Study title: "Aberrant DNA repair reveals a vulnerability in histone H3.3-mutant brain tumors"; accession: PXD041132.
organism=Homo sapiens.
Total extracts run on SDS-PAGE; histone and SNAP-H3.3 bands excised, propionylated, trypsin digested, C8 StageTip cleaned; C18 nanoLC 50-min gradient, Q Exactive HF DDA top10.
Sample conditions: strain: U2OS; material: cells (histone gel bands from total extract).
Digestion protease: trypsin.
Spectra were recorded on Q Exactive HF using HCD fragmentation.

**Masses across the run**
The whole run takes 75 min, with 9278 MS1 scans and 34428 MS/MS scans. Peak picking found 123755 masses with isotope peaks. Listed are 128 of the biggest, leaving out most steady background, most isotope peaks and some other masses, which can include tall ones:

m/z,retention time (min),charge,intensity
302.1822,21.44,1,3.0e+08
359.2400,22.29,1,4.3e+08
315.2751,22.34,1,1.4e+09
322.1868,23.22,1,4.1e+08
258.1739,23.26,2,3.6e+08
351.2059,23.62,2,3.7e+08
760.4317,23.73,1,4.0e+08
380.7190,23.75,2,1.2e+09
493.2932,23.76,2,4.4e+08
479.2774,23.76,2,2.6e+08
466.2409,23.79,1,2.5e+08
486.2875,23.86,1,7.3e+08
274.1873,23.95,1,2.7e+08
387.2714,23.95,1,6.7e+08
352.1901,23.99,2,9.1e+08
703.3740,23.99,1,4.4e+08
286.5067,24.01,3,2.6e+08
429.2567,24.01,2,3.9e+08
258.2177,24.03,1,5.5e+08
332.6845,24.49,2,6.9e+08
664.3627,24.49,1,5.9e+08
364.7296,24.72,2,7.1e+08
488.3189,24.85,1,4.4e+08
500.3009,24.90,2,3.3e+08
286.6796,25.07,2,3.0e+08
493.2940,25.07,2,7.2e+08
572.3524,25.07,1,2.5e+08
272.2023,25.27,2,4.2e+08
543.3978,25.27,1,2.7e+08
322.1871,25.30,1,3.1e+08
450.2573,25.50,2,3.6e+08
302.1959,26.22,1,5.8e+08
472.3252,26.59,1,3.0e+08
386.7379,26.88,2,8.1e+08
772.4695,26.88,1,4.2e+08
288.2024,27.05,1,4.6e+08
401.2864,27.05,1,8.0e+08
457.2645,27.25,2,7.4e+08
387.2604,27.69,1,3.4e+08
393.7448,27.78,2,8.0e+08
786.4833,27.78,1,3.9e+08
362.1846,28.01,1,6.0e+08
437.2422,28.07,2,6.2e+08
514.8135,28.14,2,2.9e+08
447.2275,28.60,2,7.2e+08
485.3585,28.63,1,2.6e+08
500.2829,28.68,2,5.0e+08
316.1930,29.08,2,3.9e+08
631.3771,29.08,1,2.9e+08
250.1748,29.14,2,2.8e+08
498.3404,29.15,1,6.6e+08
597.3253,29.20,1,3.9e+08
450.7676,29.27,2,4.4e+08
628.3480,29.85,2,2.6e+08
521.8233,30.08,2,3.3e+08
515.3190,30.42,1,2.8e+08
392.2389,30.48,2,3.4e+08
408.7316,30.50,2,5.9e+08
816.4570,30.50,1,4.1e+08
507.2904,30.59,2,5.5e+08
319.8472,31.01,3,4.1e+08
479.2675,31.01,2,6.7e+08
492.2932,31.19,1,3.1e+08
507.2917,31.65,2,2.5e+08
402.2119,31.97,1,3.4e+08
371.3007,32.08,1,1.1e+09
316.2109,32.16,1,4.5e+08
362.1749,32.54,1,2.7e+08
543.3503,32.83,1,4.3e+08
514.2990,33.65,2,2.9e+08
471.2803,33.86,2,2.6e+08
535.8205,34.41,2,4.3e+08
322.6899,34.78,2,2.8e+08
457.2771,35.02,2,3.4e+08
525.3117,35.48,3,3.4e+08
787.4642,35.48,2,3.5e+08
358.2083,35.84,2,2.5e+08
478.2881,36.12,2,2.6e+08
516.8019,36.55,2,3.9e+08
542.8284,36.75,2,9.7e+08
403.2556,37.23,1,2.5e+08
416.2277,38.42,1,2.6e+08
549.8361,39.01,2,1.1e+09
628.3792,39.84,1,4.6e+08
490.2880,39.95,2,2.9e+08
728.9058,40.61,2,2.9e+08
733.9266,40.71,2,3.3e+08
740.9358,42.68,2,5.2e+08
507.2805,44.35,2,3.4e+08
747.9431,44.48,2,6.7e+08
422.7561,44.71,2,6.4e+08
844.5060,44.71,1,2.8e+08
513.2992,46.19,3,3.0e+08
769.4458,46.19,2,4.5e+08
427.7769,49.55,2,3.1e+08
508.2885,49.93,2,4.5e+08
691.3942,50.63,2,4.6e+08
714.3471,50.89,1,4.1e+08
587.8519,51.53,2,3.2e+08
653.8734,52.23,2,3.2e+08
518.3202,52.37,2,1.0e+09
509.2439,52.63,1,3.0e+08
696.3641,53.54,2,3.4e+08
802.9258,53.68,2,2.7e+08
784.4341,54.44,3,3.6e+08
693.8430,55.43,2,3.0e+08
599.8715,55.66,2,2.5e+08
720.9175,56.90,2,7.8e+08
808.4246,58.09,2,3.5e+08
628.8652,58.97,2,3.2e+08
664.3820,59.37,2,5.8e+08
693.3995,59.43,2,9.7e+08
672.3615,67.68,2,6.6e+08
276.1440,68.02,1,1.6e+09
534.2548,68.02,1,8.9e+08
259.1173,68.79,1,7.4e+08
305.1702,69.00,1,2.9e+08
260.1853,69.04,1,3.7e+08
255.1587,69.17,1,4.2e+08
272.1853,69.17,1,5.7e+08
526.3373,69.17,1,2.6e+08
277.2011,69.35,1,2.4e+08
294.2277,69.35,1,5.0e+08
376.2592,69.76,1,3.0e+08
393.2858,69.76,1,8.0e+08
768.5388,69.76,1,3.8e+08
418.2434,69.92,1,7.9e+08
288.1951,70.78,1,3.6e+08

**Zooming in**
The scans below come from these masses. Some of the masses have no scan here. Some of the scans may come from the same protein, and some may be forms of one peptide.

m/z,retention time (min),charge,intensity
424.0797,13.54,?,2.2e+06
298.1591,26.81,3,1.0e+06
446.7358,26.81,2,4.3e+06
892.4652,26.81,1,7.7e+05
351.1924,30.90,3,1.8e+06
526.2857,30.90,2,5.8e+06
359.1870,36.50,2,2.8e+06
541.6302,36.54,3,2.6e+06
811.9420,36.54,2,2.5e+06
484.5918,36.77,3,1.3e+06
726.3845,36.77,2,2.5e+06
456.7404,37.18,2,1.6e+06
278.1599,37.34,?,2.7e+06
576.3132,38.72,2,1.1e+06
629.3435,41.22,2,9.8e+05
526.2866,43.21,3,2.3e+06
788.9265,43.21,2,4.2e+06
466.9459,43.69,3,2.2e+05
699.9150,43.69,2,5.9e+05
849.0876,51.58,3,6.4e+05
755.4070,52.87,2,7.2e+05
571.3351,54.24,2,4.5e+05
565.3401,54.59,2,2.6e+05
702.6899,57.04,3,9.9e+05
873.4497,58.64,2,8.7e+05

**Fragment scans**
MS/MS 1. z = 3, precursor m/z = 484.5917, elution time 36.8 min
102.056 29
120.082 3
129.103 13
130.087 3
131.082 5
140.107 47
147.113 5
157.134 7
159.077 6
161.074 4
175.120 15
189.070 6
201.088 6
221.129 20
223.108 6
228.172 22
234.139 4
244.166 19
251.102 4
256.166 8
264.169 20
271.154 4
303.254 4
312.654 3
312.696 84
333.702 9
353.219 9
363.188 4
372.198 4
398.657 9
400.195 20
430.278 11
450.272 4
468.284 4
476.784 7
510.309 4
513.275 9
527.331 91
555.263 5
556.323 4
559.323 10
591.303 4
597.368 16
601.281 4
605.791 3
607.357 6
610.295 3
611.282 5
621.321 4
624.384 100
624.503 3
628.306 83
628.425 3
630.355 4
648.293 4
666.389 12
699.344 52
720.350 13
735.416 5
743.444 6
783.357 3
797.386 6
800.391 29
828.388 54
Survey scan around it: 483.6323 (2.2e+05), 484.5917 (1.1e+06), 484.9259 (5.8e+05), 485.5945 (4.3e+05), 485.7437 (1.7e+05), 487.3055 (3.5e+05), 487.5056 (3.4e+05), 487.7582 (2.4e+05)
Ion assignments: 175.12: y1 +R; 430.28: y3 +AK[Propionyl]; 527.33: y4 +P; 264.17: y4^2; 624.38: y5 +P; 312.70: y5^2; 271.15: b2 +RN; 400.20: b3 +E; 513.28: b4 +I; 628.31: b5 +D; 699.34: b6 +A; 828.39: b7 +E; 510.31: y4-17; 607.36: y5-17; 735.42: y6-18; 610.30: b5-18; 611.28: b5-17; 372.20: a3; 800.39: a7; 201.09: internal AE; 228.17: internal AK[Propionyl]-28; 256.17: internal AK[Propionyl]; 353.22: internal PAK[Propionyl]; 450.27: internal PPAK[Propionyl]; 102.06: E immonium
Peptide call: RNEIDAEPPAK[Propionyl]R
Certainty: 90%
Alternative assignments: none in contention
Protein: Ribosome biogenesis protein BRX1 homolog (BRIX1, Q8TDN6)

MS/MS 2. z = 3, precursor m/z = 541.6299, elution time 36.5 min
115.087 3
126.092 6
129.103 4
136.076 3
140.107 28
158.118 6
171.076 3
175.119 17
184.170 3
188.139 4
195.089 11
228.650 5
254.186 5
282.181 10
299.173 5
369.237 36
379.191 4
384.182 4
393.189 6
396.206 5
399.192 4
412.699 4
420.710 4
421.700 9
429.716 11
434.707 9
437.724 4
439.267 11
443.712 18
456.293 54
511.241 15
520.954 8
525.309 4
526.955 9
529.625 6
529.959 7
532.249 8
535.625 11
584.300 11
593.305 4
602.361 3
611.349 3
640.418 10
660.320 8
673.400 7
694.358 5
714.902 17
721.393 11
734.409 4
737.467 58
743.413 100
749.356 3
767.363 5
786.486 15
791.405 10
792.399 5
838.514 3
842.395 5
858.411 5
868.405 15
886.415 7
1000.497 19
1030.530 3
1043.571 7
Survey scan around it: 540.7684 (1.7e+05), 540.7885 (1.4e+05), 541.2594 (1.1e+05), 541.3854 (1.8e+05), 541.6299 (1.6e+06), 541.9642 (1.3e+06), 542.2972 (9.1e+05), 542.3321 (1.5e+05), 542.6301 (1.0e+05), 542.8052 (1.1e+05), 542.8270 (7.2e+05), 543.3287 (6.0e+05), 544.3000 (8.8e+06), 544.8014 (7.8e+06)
Ion assignments: 175.12: y1 +R; 456.29: y3 +PK[Propionyl]; 228.65: y3^2; 640.42: y4 +K[Propionyl]; 737.47: y5 +P; 369.24: y5^2; 838.51: y6 +T; 714.90: y11^2; 743.41: y12^2 +G; 195.09: b2 +HG; 393.19: b7^2; 886.42: b8 +T; 443.71: b8^2; 584.30: b10^2 +PK[Propionyl]; 439.27: y3-17; 734.41: y12-18^2; 767.36: b7-18; 384.18: b7-18^2; 868.41: b8-18; 434.71: b8-18^2; 535.63: prec-18^3; 254.19: internal PK[Propionyl]-28; 282.18: internal PK[Propionyl]
Peptide call: HGFREGTTPK[Propionyl]PK[Propionyl]R
Certainty: 90%
Alternative assignments: none in contention
Protein: Large ribosomal subunit protein eL37 (RPL37, P61927)

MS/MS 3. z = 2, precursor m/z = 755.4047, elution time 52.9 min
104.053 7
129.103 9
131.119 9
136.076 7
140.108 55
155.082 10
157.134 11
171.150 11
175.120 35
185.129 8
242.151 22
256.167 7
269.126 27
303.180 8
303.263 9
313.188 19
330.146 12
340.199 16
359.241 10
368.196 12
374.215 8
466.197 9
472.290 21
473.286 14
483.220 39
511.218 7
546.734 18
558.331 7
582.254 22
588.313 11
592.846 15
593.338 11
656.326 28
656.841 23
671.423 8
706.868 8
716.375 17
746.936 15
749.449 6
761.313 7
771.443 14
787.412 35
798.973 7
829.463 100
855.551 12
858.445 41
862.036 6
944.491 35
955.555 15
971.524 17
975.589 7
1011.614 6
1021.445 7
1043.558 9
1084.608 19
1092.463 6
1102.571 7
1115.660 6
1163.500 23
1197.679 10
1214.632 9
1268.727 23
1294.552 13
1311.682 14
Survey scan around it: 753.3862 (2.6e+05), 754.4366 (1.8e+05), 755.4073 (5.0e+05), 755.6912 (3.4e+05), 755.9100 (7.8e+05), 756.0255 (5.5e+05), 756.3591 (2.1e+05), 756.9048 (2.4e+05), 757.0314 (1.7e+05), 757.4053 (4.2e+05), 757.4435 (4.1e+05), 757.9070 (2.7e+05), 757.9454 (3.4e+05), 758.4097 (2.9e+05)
Ion assignments: 175.12: y1 +R; 359.24: y2 +K[Propionyl]; 829.46: y6; 944.49: y7 +D; 1043.56: y8 +V; 1214.63: y10 +GN; 1311.68: y11 +P; 171.15: a2; 269.13: internal PGN; 368.20: internal VPGN; 483.22: internal PGNVD; 104.05: M immonium
Peptide call: VVPGNVDPMLEK[Propionyl]R
Certainty: 90%
Alternative assignments: none in contention
Protein: CMP-N-acetylneuraminate-beta-galactosamide-alpha-2,3-sialyltransferase 1 (ST3GAL1, Q11201)

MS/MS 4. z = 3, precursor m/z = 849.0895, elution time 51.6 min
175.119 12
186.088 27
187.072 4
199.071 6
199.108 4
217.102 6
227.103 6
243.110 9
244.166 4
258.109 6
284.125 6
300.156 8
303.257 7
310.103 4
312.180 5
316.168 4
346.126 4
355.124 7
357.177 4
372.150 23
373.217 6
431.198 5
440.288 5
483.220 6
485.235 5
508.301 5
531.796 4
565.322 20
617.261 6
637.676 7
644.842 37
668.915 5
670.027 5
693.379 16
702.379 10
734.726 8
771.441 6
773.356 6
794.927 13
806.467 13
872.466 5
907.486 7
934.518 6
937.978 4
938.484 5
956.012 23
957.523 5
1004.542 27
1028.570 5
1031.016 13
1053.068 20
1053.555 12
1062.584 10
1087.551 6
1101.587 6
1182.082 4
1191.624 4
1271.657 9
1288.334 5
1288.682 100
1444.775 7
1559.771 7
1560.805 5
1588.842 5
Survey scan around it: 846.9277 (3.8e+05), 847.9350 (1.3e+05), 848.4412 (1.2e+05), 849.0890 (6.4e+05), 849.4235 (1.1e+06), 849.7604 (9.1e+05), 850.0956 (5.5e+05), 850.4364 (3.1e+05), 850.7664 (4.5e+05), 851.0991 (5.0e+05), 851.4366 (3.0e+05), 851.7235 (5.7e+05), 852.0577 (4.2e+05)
Ion assignments: 175.12: y1 +R; 312.18: y2 +H; 508.30: y4 +PV; 565.32: y5 +G; 693.38: y6 +Q; 806.47: y7 +L; 934.52: y8 +Q; 1062.58: y10 +GA; 531.80: y10^2; 1191.62: y11 +E; 1288.68: y12 +P; 644.84: y12^2; 1444.78: y14 +GV; 872.47: y16^2 +K[Propionyl]D; 937.98: y17^2 +M; 1031.02: y19^2 +GE; 1087.55: y20^2 +I; 186.09: b2 +NA; 243.11: b3 +G; 372.15: b4 +E; 485.24: b5 +I; 1271.66: y12-17; 355.12: b4-17; 187.07: internal GE; 199.11: internal PE-28; 227.10: internal PE; 258.11: internal AGE; 284.13: internal PEG; 300.16: internal K[Propionyl]D; 316.17: internal MK[Propionyl]; 357.18: internal K[Propionyl]DG; 431.20: internal MK[Propionyl]D; 483.22: internal PEGAQ; 938.48: y17^2+i
Peptide call: NAGEIGEMK[Propionyl]DGVPEGAQLQGPVHR
Certainty: 90%
Alternative assignments: none in contention
Protein: Isoform 2 of Y-box-binding protein 3 (YBX3, P16989-2)

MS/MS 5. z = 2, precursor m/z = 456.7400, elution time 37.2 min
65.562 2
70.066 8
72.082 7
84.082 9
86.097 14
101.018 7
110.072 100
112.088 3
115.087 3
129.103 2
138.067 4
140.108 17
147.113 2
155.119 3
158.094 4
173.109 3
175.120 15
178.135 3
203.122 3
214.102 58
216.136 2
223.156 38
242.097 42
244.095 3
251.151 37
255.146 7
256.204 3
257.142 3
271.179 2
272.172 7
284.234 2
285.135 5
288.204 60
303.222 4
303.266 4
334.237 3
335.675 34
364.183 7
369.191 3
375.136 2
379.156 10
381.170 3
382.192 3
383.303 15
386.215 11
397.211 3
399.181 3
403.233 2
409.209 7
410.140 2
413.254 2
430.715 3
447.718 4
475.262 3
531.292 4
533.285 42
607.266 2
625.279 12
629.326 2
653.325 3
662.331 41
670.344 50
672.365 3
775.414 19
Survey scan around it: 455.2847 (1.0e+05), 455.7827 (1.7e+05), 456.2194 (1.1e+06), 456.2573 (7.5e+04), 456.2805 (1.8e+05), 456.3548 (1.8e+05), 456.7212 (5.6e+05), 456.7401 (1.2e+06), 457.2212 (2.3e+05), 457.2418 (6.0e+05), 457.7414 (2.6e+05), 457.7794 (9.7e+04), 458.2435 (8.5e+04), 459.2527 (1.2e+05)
Ion assignments: 175.12: y1 +R; 288.20: y2 +L; 403.23: y3 +D; 531.29: y4 +Q; 662.33: y5 +M; 775.41: y6 +L; 251.15: b2 +HL; 382.19: b3 +M; 625.28: b5 +QD; 158.09: y1-17; 271.18: y2-17; 257.14: y4-18^2; 364.18: b3-18; 607.27: b5-18; 223.16: a2; 244.10: internal QD; 375.14: internal MQD; 86.10: L/I immonium; 110.07: H immonium; 112.09: R-17 immonium
Peptide call: HLMQDLR
Certainty: 99%
Alternative assignments: none in contention
Protein: Ribosome biogenesis protein BRX1 homolog (BRIX1, Q8TDN6)

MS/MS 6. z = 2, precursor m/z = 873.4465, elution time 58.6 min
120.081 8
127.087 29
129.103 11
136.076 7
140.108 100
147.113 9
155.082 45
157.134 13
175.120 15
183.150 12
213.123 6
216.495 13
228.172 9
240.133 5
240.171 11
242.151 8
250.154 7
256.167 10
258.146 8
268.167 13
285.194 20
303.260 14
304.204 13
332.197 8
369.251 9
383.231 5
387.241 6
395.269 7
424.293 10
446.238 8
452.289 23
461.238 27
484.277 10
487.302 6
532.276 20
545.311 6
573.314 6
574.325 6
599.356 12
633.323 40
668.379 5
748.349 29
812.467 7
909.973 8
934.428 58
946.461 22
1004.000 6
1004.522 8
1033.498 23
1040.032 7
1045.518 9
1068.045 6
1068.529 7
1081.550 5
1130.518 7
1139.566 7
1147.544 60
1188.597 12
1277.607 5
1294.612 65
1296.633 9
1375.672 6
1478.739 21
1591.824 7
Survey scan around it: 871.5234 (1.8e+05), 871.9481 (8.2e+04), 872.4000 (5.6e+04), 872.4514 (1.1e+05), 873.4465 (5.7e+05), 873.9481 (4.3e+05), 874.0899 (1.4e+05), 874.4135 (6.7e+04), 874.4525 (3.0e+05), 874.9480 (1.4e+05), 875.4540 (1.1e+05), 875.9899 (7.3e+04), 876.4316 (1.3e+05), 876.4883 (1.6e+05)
Ion assignments: 147.11: y1 +K; 461.24: y4 +GQE; 532.28: y5 +A; 633.32: y6 +T; 748.35: y7 +D; 934.43: y8 +W; 1033.50: y9 +V; 1147.54: y10 +N; 1294.61: y11 +F; 1478.74: y12 +K[Propionyl]; 1591.82: y13 +I; 155.08: b2 +GP; 268.17: b3 +I; 452.29: b4 +K[Propionyl]; 599.36: b5 +F; 812.47: b7 +NV; 129.10: y1-18; 258.15: y2-18; 1130.52: y10-17; 250.15: b3-18; 127.09: a2; 240.17: a3; 424.29: a4; 304.20: internal K[Propionyl]F-28; 332.20: internal K[Propionyl]F; 395.27: internal PIK[Propionyl]; 446.24: internal K[Propionyl]FN; 545.31: internal K[Propionyl]FNV; 120.08: F immonium
Peptide call: GPIK[Propionyl]FNVWDTAGQEK
Certainty: 90%
Alternative assignments: none in contention
Protein: GTP-binding nuclear protein Ran (RAN, P62826)

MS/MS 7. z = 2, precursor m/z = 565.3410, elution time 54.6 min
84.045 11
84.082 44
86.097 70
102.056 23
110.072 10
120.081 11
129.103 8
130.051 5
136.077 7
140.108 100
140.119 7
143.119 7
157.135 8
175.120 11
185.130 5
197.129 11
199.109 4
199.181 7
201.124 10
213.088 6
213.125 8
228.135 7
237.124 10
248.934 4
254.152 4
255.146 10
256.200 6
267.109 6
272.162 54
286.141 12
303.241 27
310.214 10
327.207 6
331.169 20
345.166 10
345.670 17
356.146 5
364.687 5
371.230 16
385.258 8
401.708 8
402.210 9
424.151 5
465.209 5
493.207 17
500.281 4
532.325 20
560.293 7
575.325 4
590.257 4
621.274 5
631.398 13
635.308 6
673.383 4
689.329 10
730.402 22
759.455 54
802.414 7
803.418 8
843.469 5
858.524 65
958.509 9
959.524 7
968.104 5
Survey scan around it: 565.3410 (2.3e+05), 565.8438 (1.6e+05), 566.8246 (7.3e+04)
Ion assignments: 175.12: y1 +R; 385.26: y3 +LP; 532.33: y4 +F; 631.40: y5 +V; 759.46: y6 +Q; 272.16: b2 +SK[Propionyl]; 371.23: b3 +V; 255.15: y2-17; 254.15: b2-18; 327.21: internal VQV; 84.05: Q-17 immonium; 86.10: L/I immonium; 120.08: F immonium
Peptide call: SK[Propionyl]VQVFLPR
Certainty: 90%
Alternative assignments: none in contention
Protein: Serpin B8 (SERPINB8, P50452)

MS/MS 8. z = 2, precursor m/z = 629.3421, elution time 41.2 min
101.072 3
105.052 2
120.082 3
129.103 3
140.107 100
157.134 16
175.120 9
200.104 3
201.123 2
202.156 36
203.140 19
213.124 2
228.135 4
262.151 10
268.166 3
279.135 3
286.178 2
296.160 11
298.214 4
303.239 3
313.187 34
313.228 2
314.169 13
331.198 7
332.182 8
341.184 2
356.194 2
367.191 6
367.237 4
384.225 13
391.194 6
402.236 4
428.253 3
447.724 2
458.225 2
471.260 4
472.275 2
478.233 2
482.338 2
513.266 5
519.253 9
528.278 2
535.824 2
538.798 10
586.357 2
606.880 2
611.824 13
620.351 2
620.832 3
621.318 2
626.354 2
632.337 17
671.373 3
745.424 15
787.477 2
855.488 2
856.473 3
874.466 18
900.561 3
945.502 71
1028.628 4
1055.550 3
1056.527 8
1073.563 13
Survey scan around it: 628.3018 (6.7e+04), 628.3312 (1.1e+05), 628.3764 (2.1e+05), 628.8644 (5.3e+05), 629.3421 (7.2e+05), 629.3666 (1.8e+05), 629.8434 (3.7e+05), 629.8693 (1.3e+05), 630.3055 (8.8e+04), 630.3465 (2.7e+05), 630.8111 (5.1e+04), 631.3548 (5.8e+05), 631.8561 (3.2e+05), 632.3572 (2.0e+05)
Ion assignments: 175.12: y1 +R; 262.15: y2 +S; 391.19: y3 +E; 519.25: y4 +Q; 632.34: y5 +L; 745.42: y6 +I; 874.47: y7 +E; 945.50: y8 +A; 1073.56: y9 +Q; 313.19: b2 +K[Propionyl]Q; 384.23: b3 +A; 513.27: b4 +E; 626.35: b5 +I; 1055.55: y9-18; 1056.53: y9-17; 528.28: y9-18^2; 296.16: b2-17; 157.13: a1; 620.83: prec-17^2; 200.10: internal QA; 314.17: internal AEI; 458.23: internal LQES; 101.07: Q immonium
Peptide call: K[Propionyl]QAEILQESR
Certainty: 90%
Alternative assignments: none in contention
Protein: Tubulin-specific chaperone A (TBCA, O75347)

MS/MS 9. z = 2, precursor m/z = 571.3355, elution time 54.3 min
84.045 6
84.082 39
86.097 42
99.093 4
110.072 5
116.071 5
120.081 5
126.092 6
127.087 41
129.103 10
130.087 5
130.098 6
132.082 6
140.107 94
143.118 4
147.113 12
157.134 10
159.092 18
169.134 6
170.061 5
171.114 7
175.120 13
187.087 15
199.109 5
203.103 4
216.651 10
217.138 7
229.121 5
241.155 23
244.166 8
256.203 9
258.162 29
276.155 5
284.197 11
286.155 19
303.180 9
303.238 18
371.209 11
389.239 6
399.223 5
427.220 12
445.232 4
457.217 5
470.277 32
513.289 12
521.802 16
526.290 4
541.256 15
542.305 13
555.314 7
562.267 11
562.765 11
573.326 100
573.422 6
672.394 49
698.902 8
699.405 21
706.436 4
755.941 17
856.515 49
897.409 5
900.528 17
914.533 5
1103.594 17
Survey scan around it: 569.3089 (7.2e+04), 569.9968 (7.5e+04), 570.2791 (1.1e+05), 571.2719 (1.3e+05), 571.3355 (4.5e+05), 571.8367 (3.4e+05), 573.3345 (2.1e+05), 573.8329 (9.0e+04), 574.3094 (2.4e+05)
Ion assignments: 147.11: y1 +K; 276.16: y2 +E; 389.24: y3 +L; 573.33: y5 +PS; 672.39: y6 +V; 856.52: y7 +K[Propionyl]; 521.80: y8^2 +W; 286.16: b2 +VW; 470.28: b3 +K[Propionyl]; 129.10: y1-18; 130.09: y1-17; 555.31: y5-18; 513.29: y8-17^2; 258.16: a2; 256.20: internal K[Propionyl]V-28; 284.20: internal K[Propionyl]V; 371.21: internal WK[Propionyl]; 427.22: internal PSLE; 84.05: E-18 immonium; 84.08: K-17 immonium; 86.10: L/I immonium; 159.09: W immonium
Peptide call: VWK[Propionyl]VPSLEK
Certainty: 90%
Alternative assignments: none in contention
Protein: Guanine nucleotide-exchange factor SEC12 (PREB, Q9HCU5)

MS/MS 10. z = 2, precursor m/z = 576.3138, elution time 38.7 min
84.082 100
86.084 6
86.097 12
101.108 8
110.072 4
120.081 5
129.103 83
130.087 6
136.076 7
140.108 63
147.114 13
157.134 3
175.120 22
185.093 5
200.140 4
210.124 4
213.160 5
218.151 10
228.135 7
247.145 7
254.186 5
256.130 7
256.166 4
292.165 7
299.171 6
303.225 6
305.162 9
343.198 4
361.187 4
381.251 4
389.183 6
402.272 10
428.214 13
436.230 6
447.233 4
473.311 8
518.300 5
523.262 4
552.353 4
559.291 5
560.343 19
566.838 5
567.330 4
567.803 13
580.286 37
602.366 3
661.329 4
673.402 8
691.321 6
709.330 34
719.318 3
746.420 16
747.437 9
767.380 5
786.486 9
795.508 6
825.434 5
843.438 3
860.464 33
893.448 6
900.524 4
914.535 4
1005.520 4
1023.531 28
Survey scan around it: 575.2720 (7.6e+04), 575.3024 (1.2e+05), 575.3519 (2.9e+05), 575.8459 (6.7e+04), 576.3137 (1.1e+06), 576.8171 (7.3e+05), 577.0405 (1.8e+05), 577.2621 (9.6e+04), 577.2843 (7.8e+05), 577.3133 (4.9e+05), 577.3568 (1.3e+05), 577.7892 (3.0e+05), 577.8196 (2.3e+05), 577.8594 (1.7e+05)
Ion assignments: 147.11: y1 +K; 218.15: y2 +A; 402.27: y3 +K[Propionyl]; 473.31: y4 +A; 560.34: y5 +S; 746.42: y6 +W; 860.46: y7 +N; 1023.53: y8 +Y; 292.17: b2 +KY; 1005.52: b8; 129.10: y1-18; 130.09: y1-17; 200.14: y2-18; 843.44: y7-17; 389.18: b3-17; 101.11: a1; 567.80: prec-17^2; 343.20: internal SAK[Propionyl]; 84.08: K-17 immonium; 136.08: Y immonium
Peptide call: KYNWSAK[Propionyl]AK
Certainty: 90%
Alternative assignments: none in contention
Protein: Large ribosomal subunit protein eL37 (RPL37, P61927)

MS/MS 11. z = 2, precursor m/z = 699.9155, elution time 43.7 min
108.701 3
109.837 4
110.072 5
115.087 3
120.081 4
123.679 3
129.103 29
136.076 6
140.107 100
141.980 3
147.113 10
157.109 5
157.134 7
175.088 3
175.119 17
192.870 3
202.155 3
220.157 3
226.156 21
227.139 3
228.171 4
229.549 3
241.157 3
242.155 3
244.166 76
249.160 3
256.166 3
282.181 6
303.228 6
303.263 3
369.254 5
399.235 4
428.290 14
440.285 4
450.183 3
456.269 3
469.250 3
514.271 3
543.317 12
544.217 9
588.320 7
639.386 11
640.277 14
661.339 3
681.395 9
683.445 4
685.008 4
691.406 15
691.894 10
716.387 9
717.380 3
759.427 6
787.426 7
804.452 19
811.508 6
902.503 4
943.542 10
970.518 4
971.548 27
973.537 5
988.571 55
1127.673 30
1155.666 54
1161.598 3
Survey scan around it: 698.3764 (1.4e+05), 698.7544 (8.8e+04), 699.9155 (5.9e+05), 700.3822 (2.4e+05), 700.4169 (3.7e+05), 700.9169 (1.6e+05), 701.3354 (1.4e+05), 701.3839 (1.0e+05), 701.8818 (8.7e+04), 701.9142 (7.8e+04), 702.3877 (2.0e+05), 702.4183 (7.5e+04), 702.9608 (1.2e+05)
Ion assignments: 147.11: y1 +K; 244.17: y2 +P; 428.29: y3 +K[Propionyl]; 683.45: y5 +AK[Propionyl]; 811.51: y6 +Q; 716.39: b7; 787.43: b8 +A; 971.55: b9 +K[Propionyl]; 1155.67: b10 +K[Propionyl]; 129.10: y1-18; 226.16: y2-18; 227.14: y2-17; 759.43: a8; 1127.67: a10; 691.41: prec-17^2; 120.08: F immonium
Peptide call: RGGFAVQAK[Propionyl]K[Propionyl]PK
Certainty: 90%
Alternative assignments: none in contention
Protein: Ribosome biogenesis protein BRX1 homolog (BRIX1, Q8TDN6)

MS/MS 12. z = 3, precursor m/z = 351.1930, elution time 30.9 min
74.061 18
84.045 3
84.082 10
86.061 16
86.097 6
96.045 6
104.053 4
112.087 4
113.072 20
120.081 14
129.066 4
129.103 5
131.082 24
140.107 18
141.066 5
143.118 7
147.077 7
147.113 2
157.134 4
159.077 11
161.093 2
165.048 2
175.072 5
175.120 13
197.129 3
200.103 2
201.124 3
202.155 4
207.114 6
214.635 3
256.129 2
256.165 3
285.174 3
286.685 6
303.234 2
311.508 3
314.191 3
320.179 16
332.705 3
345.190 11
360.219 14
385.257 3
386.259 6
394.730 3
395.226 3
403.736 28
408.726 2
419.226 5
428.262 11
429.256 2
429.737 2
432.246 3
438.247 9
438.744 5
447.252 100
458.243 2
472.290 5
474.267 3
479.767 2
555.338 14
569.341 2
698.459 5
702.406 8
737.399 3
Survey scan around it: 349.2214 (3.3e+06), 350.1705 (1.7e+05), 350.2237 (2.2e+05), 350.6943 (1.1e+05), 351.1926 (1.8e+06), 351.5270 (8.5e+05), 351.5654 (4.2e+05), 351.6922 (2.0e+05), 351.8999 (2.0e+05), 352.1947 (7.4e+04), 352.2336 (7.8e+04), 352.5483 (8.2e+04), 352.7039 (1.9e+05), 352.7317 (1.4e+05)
Ion assignments: 175.12: y1 +R; 286.69: y4^2 +GK[Propionyl]R; 360.22: y5^2 +F; 403.74: y6^2 +S; 447.25: y7^2 +S; 159.08: b2 +GT; 314.19: y2-17; 555.34: y4-17; 702.41: y5-17; 394.73: y6-18^2; 395.23: y6-17^2; 438.25: y7-18^2; 141.07: b2-18; 131.08: a2; 345.19: prec-18^3; 147.08: internal SS-28; 175.07: internal SS; 74.06: T immonium; 112.09: R-17 immonium; 120.08: F immonium
Peptide call: GTSSFGK[Propionyl]RR
Certainty: 90%
Alternative assignments: none in contention
Protein: Large ribosomal subunit protein eL37 (RPL37, P61927)

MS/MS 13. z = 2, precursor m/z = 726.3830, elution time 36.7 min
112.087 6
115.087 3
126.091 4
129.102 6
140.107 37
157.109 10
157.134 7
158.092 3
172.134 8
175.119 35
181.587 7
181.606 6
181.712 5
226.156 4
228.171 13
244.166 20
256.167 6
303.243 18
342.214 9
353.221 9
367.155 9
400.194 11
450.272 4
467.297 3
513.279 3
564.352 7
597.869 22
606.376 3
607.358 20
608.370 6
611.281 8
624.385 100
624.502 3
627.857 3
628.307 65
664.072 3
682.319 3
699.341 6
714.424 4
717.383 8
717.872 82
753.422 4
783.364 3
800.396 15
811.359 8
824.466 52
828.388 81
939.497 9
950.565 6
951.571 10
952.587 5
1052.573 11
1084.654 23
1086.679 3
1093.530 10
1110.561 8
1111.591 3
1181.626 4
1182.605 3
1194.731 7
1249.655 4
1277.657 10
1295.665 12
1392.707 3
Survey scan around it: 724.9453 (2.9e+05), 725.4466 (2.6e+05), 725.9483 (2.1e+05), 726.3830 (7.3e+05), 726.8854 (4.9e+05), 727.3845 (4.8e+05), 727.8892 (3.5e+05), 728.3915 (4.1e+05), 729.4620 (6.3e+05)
Same neutral mass as scan 1, in a different charge state and at about the same time. Recurring here: that scan's b3, b4, b5, b6, b7, y1 and y5.
Ion assignments: 175.12: y1 +R; 624.39: y5; 753.42: y6 +E; 824.47: y7 +A; 939.50: y8 +D; 1052.57: y9 +I; 1181.63: y10 +E; 1295.67: y11 +N; 400.19: b3 +RNE; 513.28: b4 +I; 628.31: b5 +D; 699.34: b6 +A; 828.39: b7 +E; 1093.53: b10 +PPA; 1277.66: b11 +K[Propionyl]; 157.11: y1-18; 158.09: y1-17; 342.21: y2-17; 607.36: y5-17; 611.28: b5-17; 682.32: b6-17; 811.36: b7-17; 800.40: a7; 1249.66: a11; 717.38: prec-18^2; 717.87: prec-17^2; 228.17: internal AK[Propionyl]-28; 256.17: internal AK[Propionyl]; 353.22: internal PAK[Propionyl]; 450.27: internal PPAK[Propionyl]; 112.09: R-17 immonium
Peptide call: RNEIDAEPPAK[Propionyl]R
Certainty: 90%
Alternative assignments: none in contention
Protein: Ribosome biogenesis protein BRX1 homolog (BRIX1, Q8TDN6)

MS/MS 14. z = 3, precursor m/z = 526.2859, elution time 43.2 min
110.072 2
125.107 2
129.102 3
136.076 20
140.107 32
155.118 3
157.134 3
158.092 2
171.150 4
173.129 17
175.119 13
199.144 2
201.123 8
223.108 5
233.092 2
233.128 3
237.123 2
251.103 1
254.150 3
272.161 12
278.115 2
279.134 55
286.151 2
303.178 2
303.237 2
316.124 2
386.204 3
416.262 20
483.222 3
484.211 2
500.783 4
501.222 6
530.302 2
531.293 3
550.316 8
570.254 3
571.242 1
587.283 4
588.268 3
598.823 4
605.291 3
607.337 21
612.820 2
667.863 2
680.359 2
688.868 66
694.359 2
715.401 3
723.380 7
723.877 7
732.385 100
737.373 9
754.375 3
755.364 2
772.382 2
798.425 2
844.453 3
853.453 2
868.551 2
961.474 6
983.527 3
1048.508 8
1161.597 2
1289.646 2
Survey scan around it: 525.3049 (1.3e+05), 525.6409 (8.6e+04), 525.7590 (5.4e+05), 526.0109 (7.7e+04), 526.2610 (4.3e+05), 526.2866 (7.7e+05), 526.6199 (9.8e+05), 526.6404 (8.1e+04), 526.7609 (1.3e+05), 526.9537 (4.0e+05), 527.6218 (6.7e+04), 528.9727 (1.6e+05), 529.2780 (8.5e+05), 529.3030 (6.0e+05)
Ion assignments: 175.12: y1 +R; 303.18: y2 +Q; 416.26: y3 +I; 531.29: y4 +D; 844.45: y6 +EK[Propionyl]; 500.78: y7^2 +R; 550.32: y8^2 +V; 607.34: y9^2 +N; 688.87: y10^2 +Y; 732.39: y11^2 +S; 201.12: b2 +LS; 1161.60: b9; 158.09: y1-17; 286.15: y2-17; 983.53: y7-17; 598.82: y9-17^2; 680.36: y10-17^2; 723.38: y11-18^2; 723.88: y11-17^2; 173.13: a2; 223.11: internal SY-28; 233.09: internal SY-18; 251.10: internal SY; 278.12: internal YN; 136.08: Y immonium
Peptide call: LSYNVREK[Propionyl]DIQR
Certainty: 90%
Alternative assignments: none in contention
Protein: Serine/arginine-rich splicing factor 6 (SRSF6, Q13247)

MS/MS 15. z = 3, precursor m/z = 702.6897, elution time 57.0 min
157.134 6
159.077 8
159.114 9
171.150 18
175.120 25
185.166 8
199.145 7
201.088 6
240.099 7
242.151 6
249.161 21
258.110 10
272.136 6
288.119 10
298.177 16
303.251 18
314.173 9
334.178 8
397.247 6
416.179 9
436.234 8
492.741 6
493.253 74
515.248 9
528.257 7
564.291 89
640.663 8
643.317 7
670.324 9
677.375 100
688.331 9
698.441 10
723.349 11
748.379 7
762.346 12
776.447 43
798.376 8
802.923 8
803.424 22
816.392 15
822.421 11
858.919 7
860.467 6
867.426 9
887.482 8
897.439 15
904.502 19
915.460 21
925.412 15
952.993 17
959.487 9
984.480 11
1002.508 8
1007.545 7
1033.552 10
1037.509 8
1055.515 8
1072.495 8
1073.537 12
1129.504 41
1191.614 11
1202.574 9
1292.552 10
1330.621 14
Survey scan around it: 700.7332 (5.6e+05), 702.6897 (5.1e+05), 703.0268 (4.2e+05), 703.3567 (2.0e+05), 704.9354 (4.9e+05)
Ion assignments: 175.12: y1 +R; 436.23: y3 +FN; 493.25: y4 +G; 564.29: y5 +A; 677.38: y6 +I; 776.45: y7 +V; 904.50: y8 +Q; 1033.55: y9 +E; 1191.61: y11 +SA; 688.33: b8; 816.39: b10 +GA; 915.46: b11 +V; 1002.51: b12 +S; 1073.54: b13 +A; 1202.57: b14 +E; 1330.62: b15 +Q; 272.14: y2-17; 887.48: y8-17; 670.32: b8-18; 798.38: b10-18; 897.44: b11-18; 984.48: b12-18; 492.74: b12-18^2; 1055.52: b13-18; 528.26: b13-18^2; 159.08: internal SA; 201.09: internal AE; 240.10: internal EQ-18; 242.15: internal GK[Propionyl]; 258.11: internal EQ; 288.12: internal SAE; 416.18: internal SAEQ
Peptide call: SSGSGAGK[Propionyl]GAVSAEQVIAGFNR
Certainty: 75%
Alternative assignments: none of these (25%)
Protein: Prefoldin subunit 2 (PFDN2, Q9UHV9), if the peptide is right

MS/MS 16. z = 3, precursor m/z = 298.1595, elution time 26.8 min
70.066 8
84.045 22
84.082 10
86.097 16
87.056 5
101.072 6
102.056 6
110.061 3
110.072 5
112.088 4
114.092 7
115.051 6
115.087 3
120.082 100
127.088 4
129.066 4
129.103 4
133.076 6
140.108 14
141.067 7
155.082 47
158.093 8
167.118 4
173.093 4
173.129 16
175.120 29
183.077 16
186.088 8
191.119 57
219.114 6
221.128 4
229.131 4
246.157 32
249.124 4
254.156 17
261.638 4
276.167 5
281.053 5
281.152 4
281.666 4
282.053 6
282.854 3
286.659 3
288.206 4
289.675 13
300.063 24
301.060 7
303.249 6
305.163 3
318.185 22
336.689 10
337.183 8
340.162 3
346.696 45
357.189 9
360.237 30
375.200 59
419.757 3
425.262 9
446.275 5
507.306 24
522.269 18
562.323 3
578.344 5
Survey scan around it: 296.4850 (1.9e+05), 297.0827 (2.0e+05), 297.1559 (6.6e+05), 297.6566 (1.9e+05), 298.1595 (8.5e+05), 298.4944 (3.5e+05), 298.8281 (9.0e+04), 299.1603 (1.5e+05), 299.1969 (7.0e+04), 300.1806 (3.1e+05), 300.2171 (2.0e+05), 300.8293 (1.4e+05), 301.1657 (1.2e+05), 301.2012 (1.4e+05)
Ion assignments: 175.12: y1 +R; 360.24: y3 +GK; 507.31: y4 +F; 254.16: y4^2; 578.34: y5 +A; 289.68: y5^2; 318.19: y6^2 +G; 346.70: y7^2 +G; 158.09: y1-17; 183.08: b2-18; 102.06: a1; 173.09: a2; 186.09: internal AGG; 84.05: E-18 immonium; 84.08: K-17 immonium; 112.09: R-17 immonium; 120.08: F immonium
Peptide call: EAGGAFGKR
Certainty: 99%
Alternative assignments: none in contention
Protein: ATPase inhibitor, mitochondrial (ATP5IF1, Q9UII2)

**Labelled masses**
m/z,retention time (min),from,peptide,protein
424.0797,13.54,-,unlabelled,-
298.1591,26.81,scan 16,EAGGAFGKR,ATP5IF1
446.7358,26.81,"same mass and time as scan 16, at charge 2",EAGGAFGKR,ATP5IF1
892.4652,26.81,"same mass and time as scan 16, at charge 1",EAGGAFGKR,ATP5IF1
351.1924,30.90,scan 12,GTSSFGK[Propionyl]RR,RPL37
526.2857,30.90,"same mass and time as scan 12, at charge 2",GTSSFGK[Propionyl]RR,RPL37
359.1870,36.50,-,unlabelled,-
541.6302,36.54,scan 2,HGFREGTTPK[Propionyl]PK[Propionyl]R,RPL37
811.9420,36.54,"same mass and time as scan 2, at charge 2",HGFREGTTPK[Propionyl]PK[Propionyl]R,RPL37
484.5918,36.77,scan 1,RNEIDAEPPAK[Propionyl]R,BRIX1
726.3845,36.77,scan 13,RNEIDAEPPAK[Propionyl]R,BRIX1
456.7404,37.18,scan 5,HLMQDLR,BRIX1
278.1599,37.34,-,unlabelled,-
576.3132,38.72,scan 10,KYNWSAK[Propionyl]AK,RPL37
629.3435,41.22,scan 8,K[Propionyl]QAEILQESR,TBCA
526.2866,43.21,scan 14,LSYNVREK[Propionyl]DIQR,SRSF6
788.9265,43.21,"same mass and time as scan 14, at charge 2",LSYNVREK[Propionyl]DIQR,SRSF6
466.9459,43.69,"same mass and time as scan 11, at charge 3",RGGFAVQAK[Propionyl]K[Propionyl]PK,BRIX1
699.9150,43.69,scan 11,RGGFAVQAK[Propionyl]K[Propionyl]PK,BRIX1
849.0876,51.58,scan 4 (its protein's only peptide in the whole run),NAGEIGEMK[Propionyl]DGVPEGAQLQGPVHR,YBX3 (rests on one peptide)
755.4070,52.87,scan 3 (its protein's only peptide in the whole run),VVPGNVDPMLEK[Propionyl]R,ST3GAL1 (rests on one peptide)
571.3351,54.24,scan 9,VWK[Propionyl]VPSLEK,PREB
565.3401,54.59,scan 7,SK[Propionyl]VQVFLPR,SERPINB8
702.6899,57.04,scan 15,SSGSGAGK[Propionyl]GAVSAEQVIAGFNR (uncertain),"PFDN2, if the peptide is right"
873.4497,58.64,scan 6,GPIK[Propionyl]FNVWDTAGQEK,RAN

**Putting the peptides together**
- Scans 1, 5, 11 and 13: 3 peptides of Ribosome biogenesis protein BRX1 homolog (BRIX1, Q8TDN6). These scans cover residues 9-32 and 76-82 of its 353 residues.
- Scans 2, 10 and 12: 3 peptides of Large ribosomal subunit protein eL37 (RPL37, P61927). These scans cover residues 4-12, 46-54 and 76-88 of its 97 residues.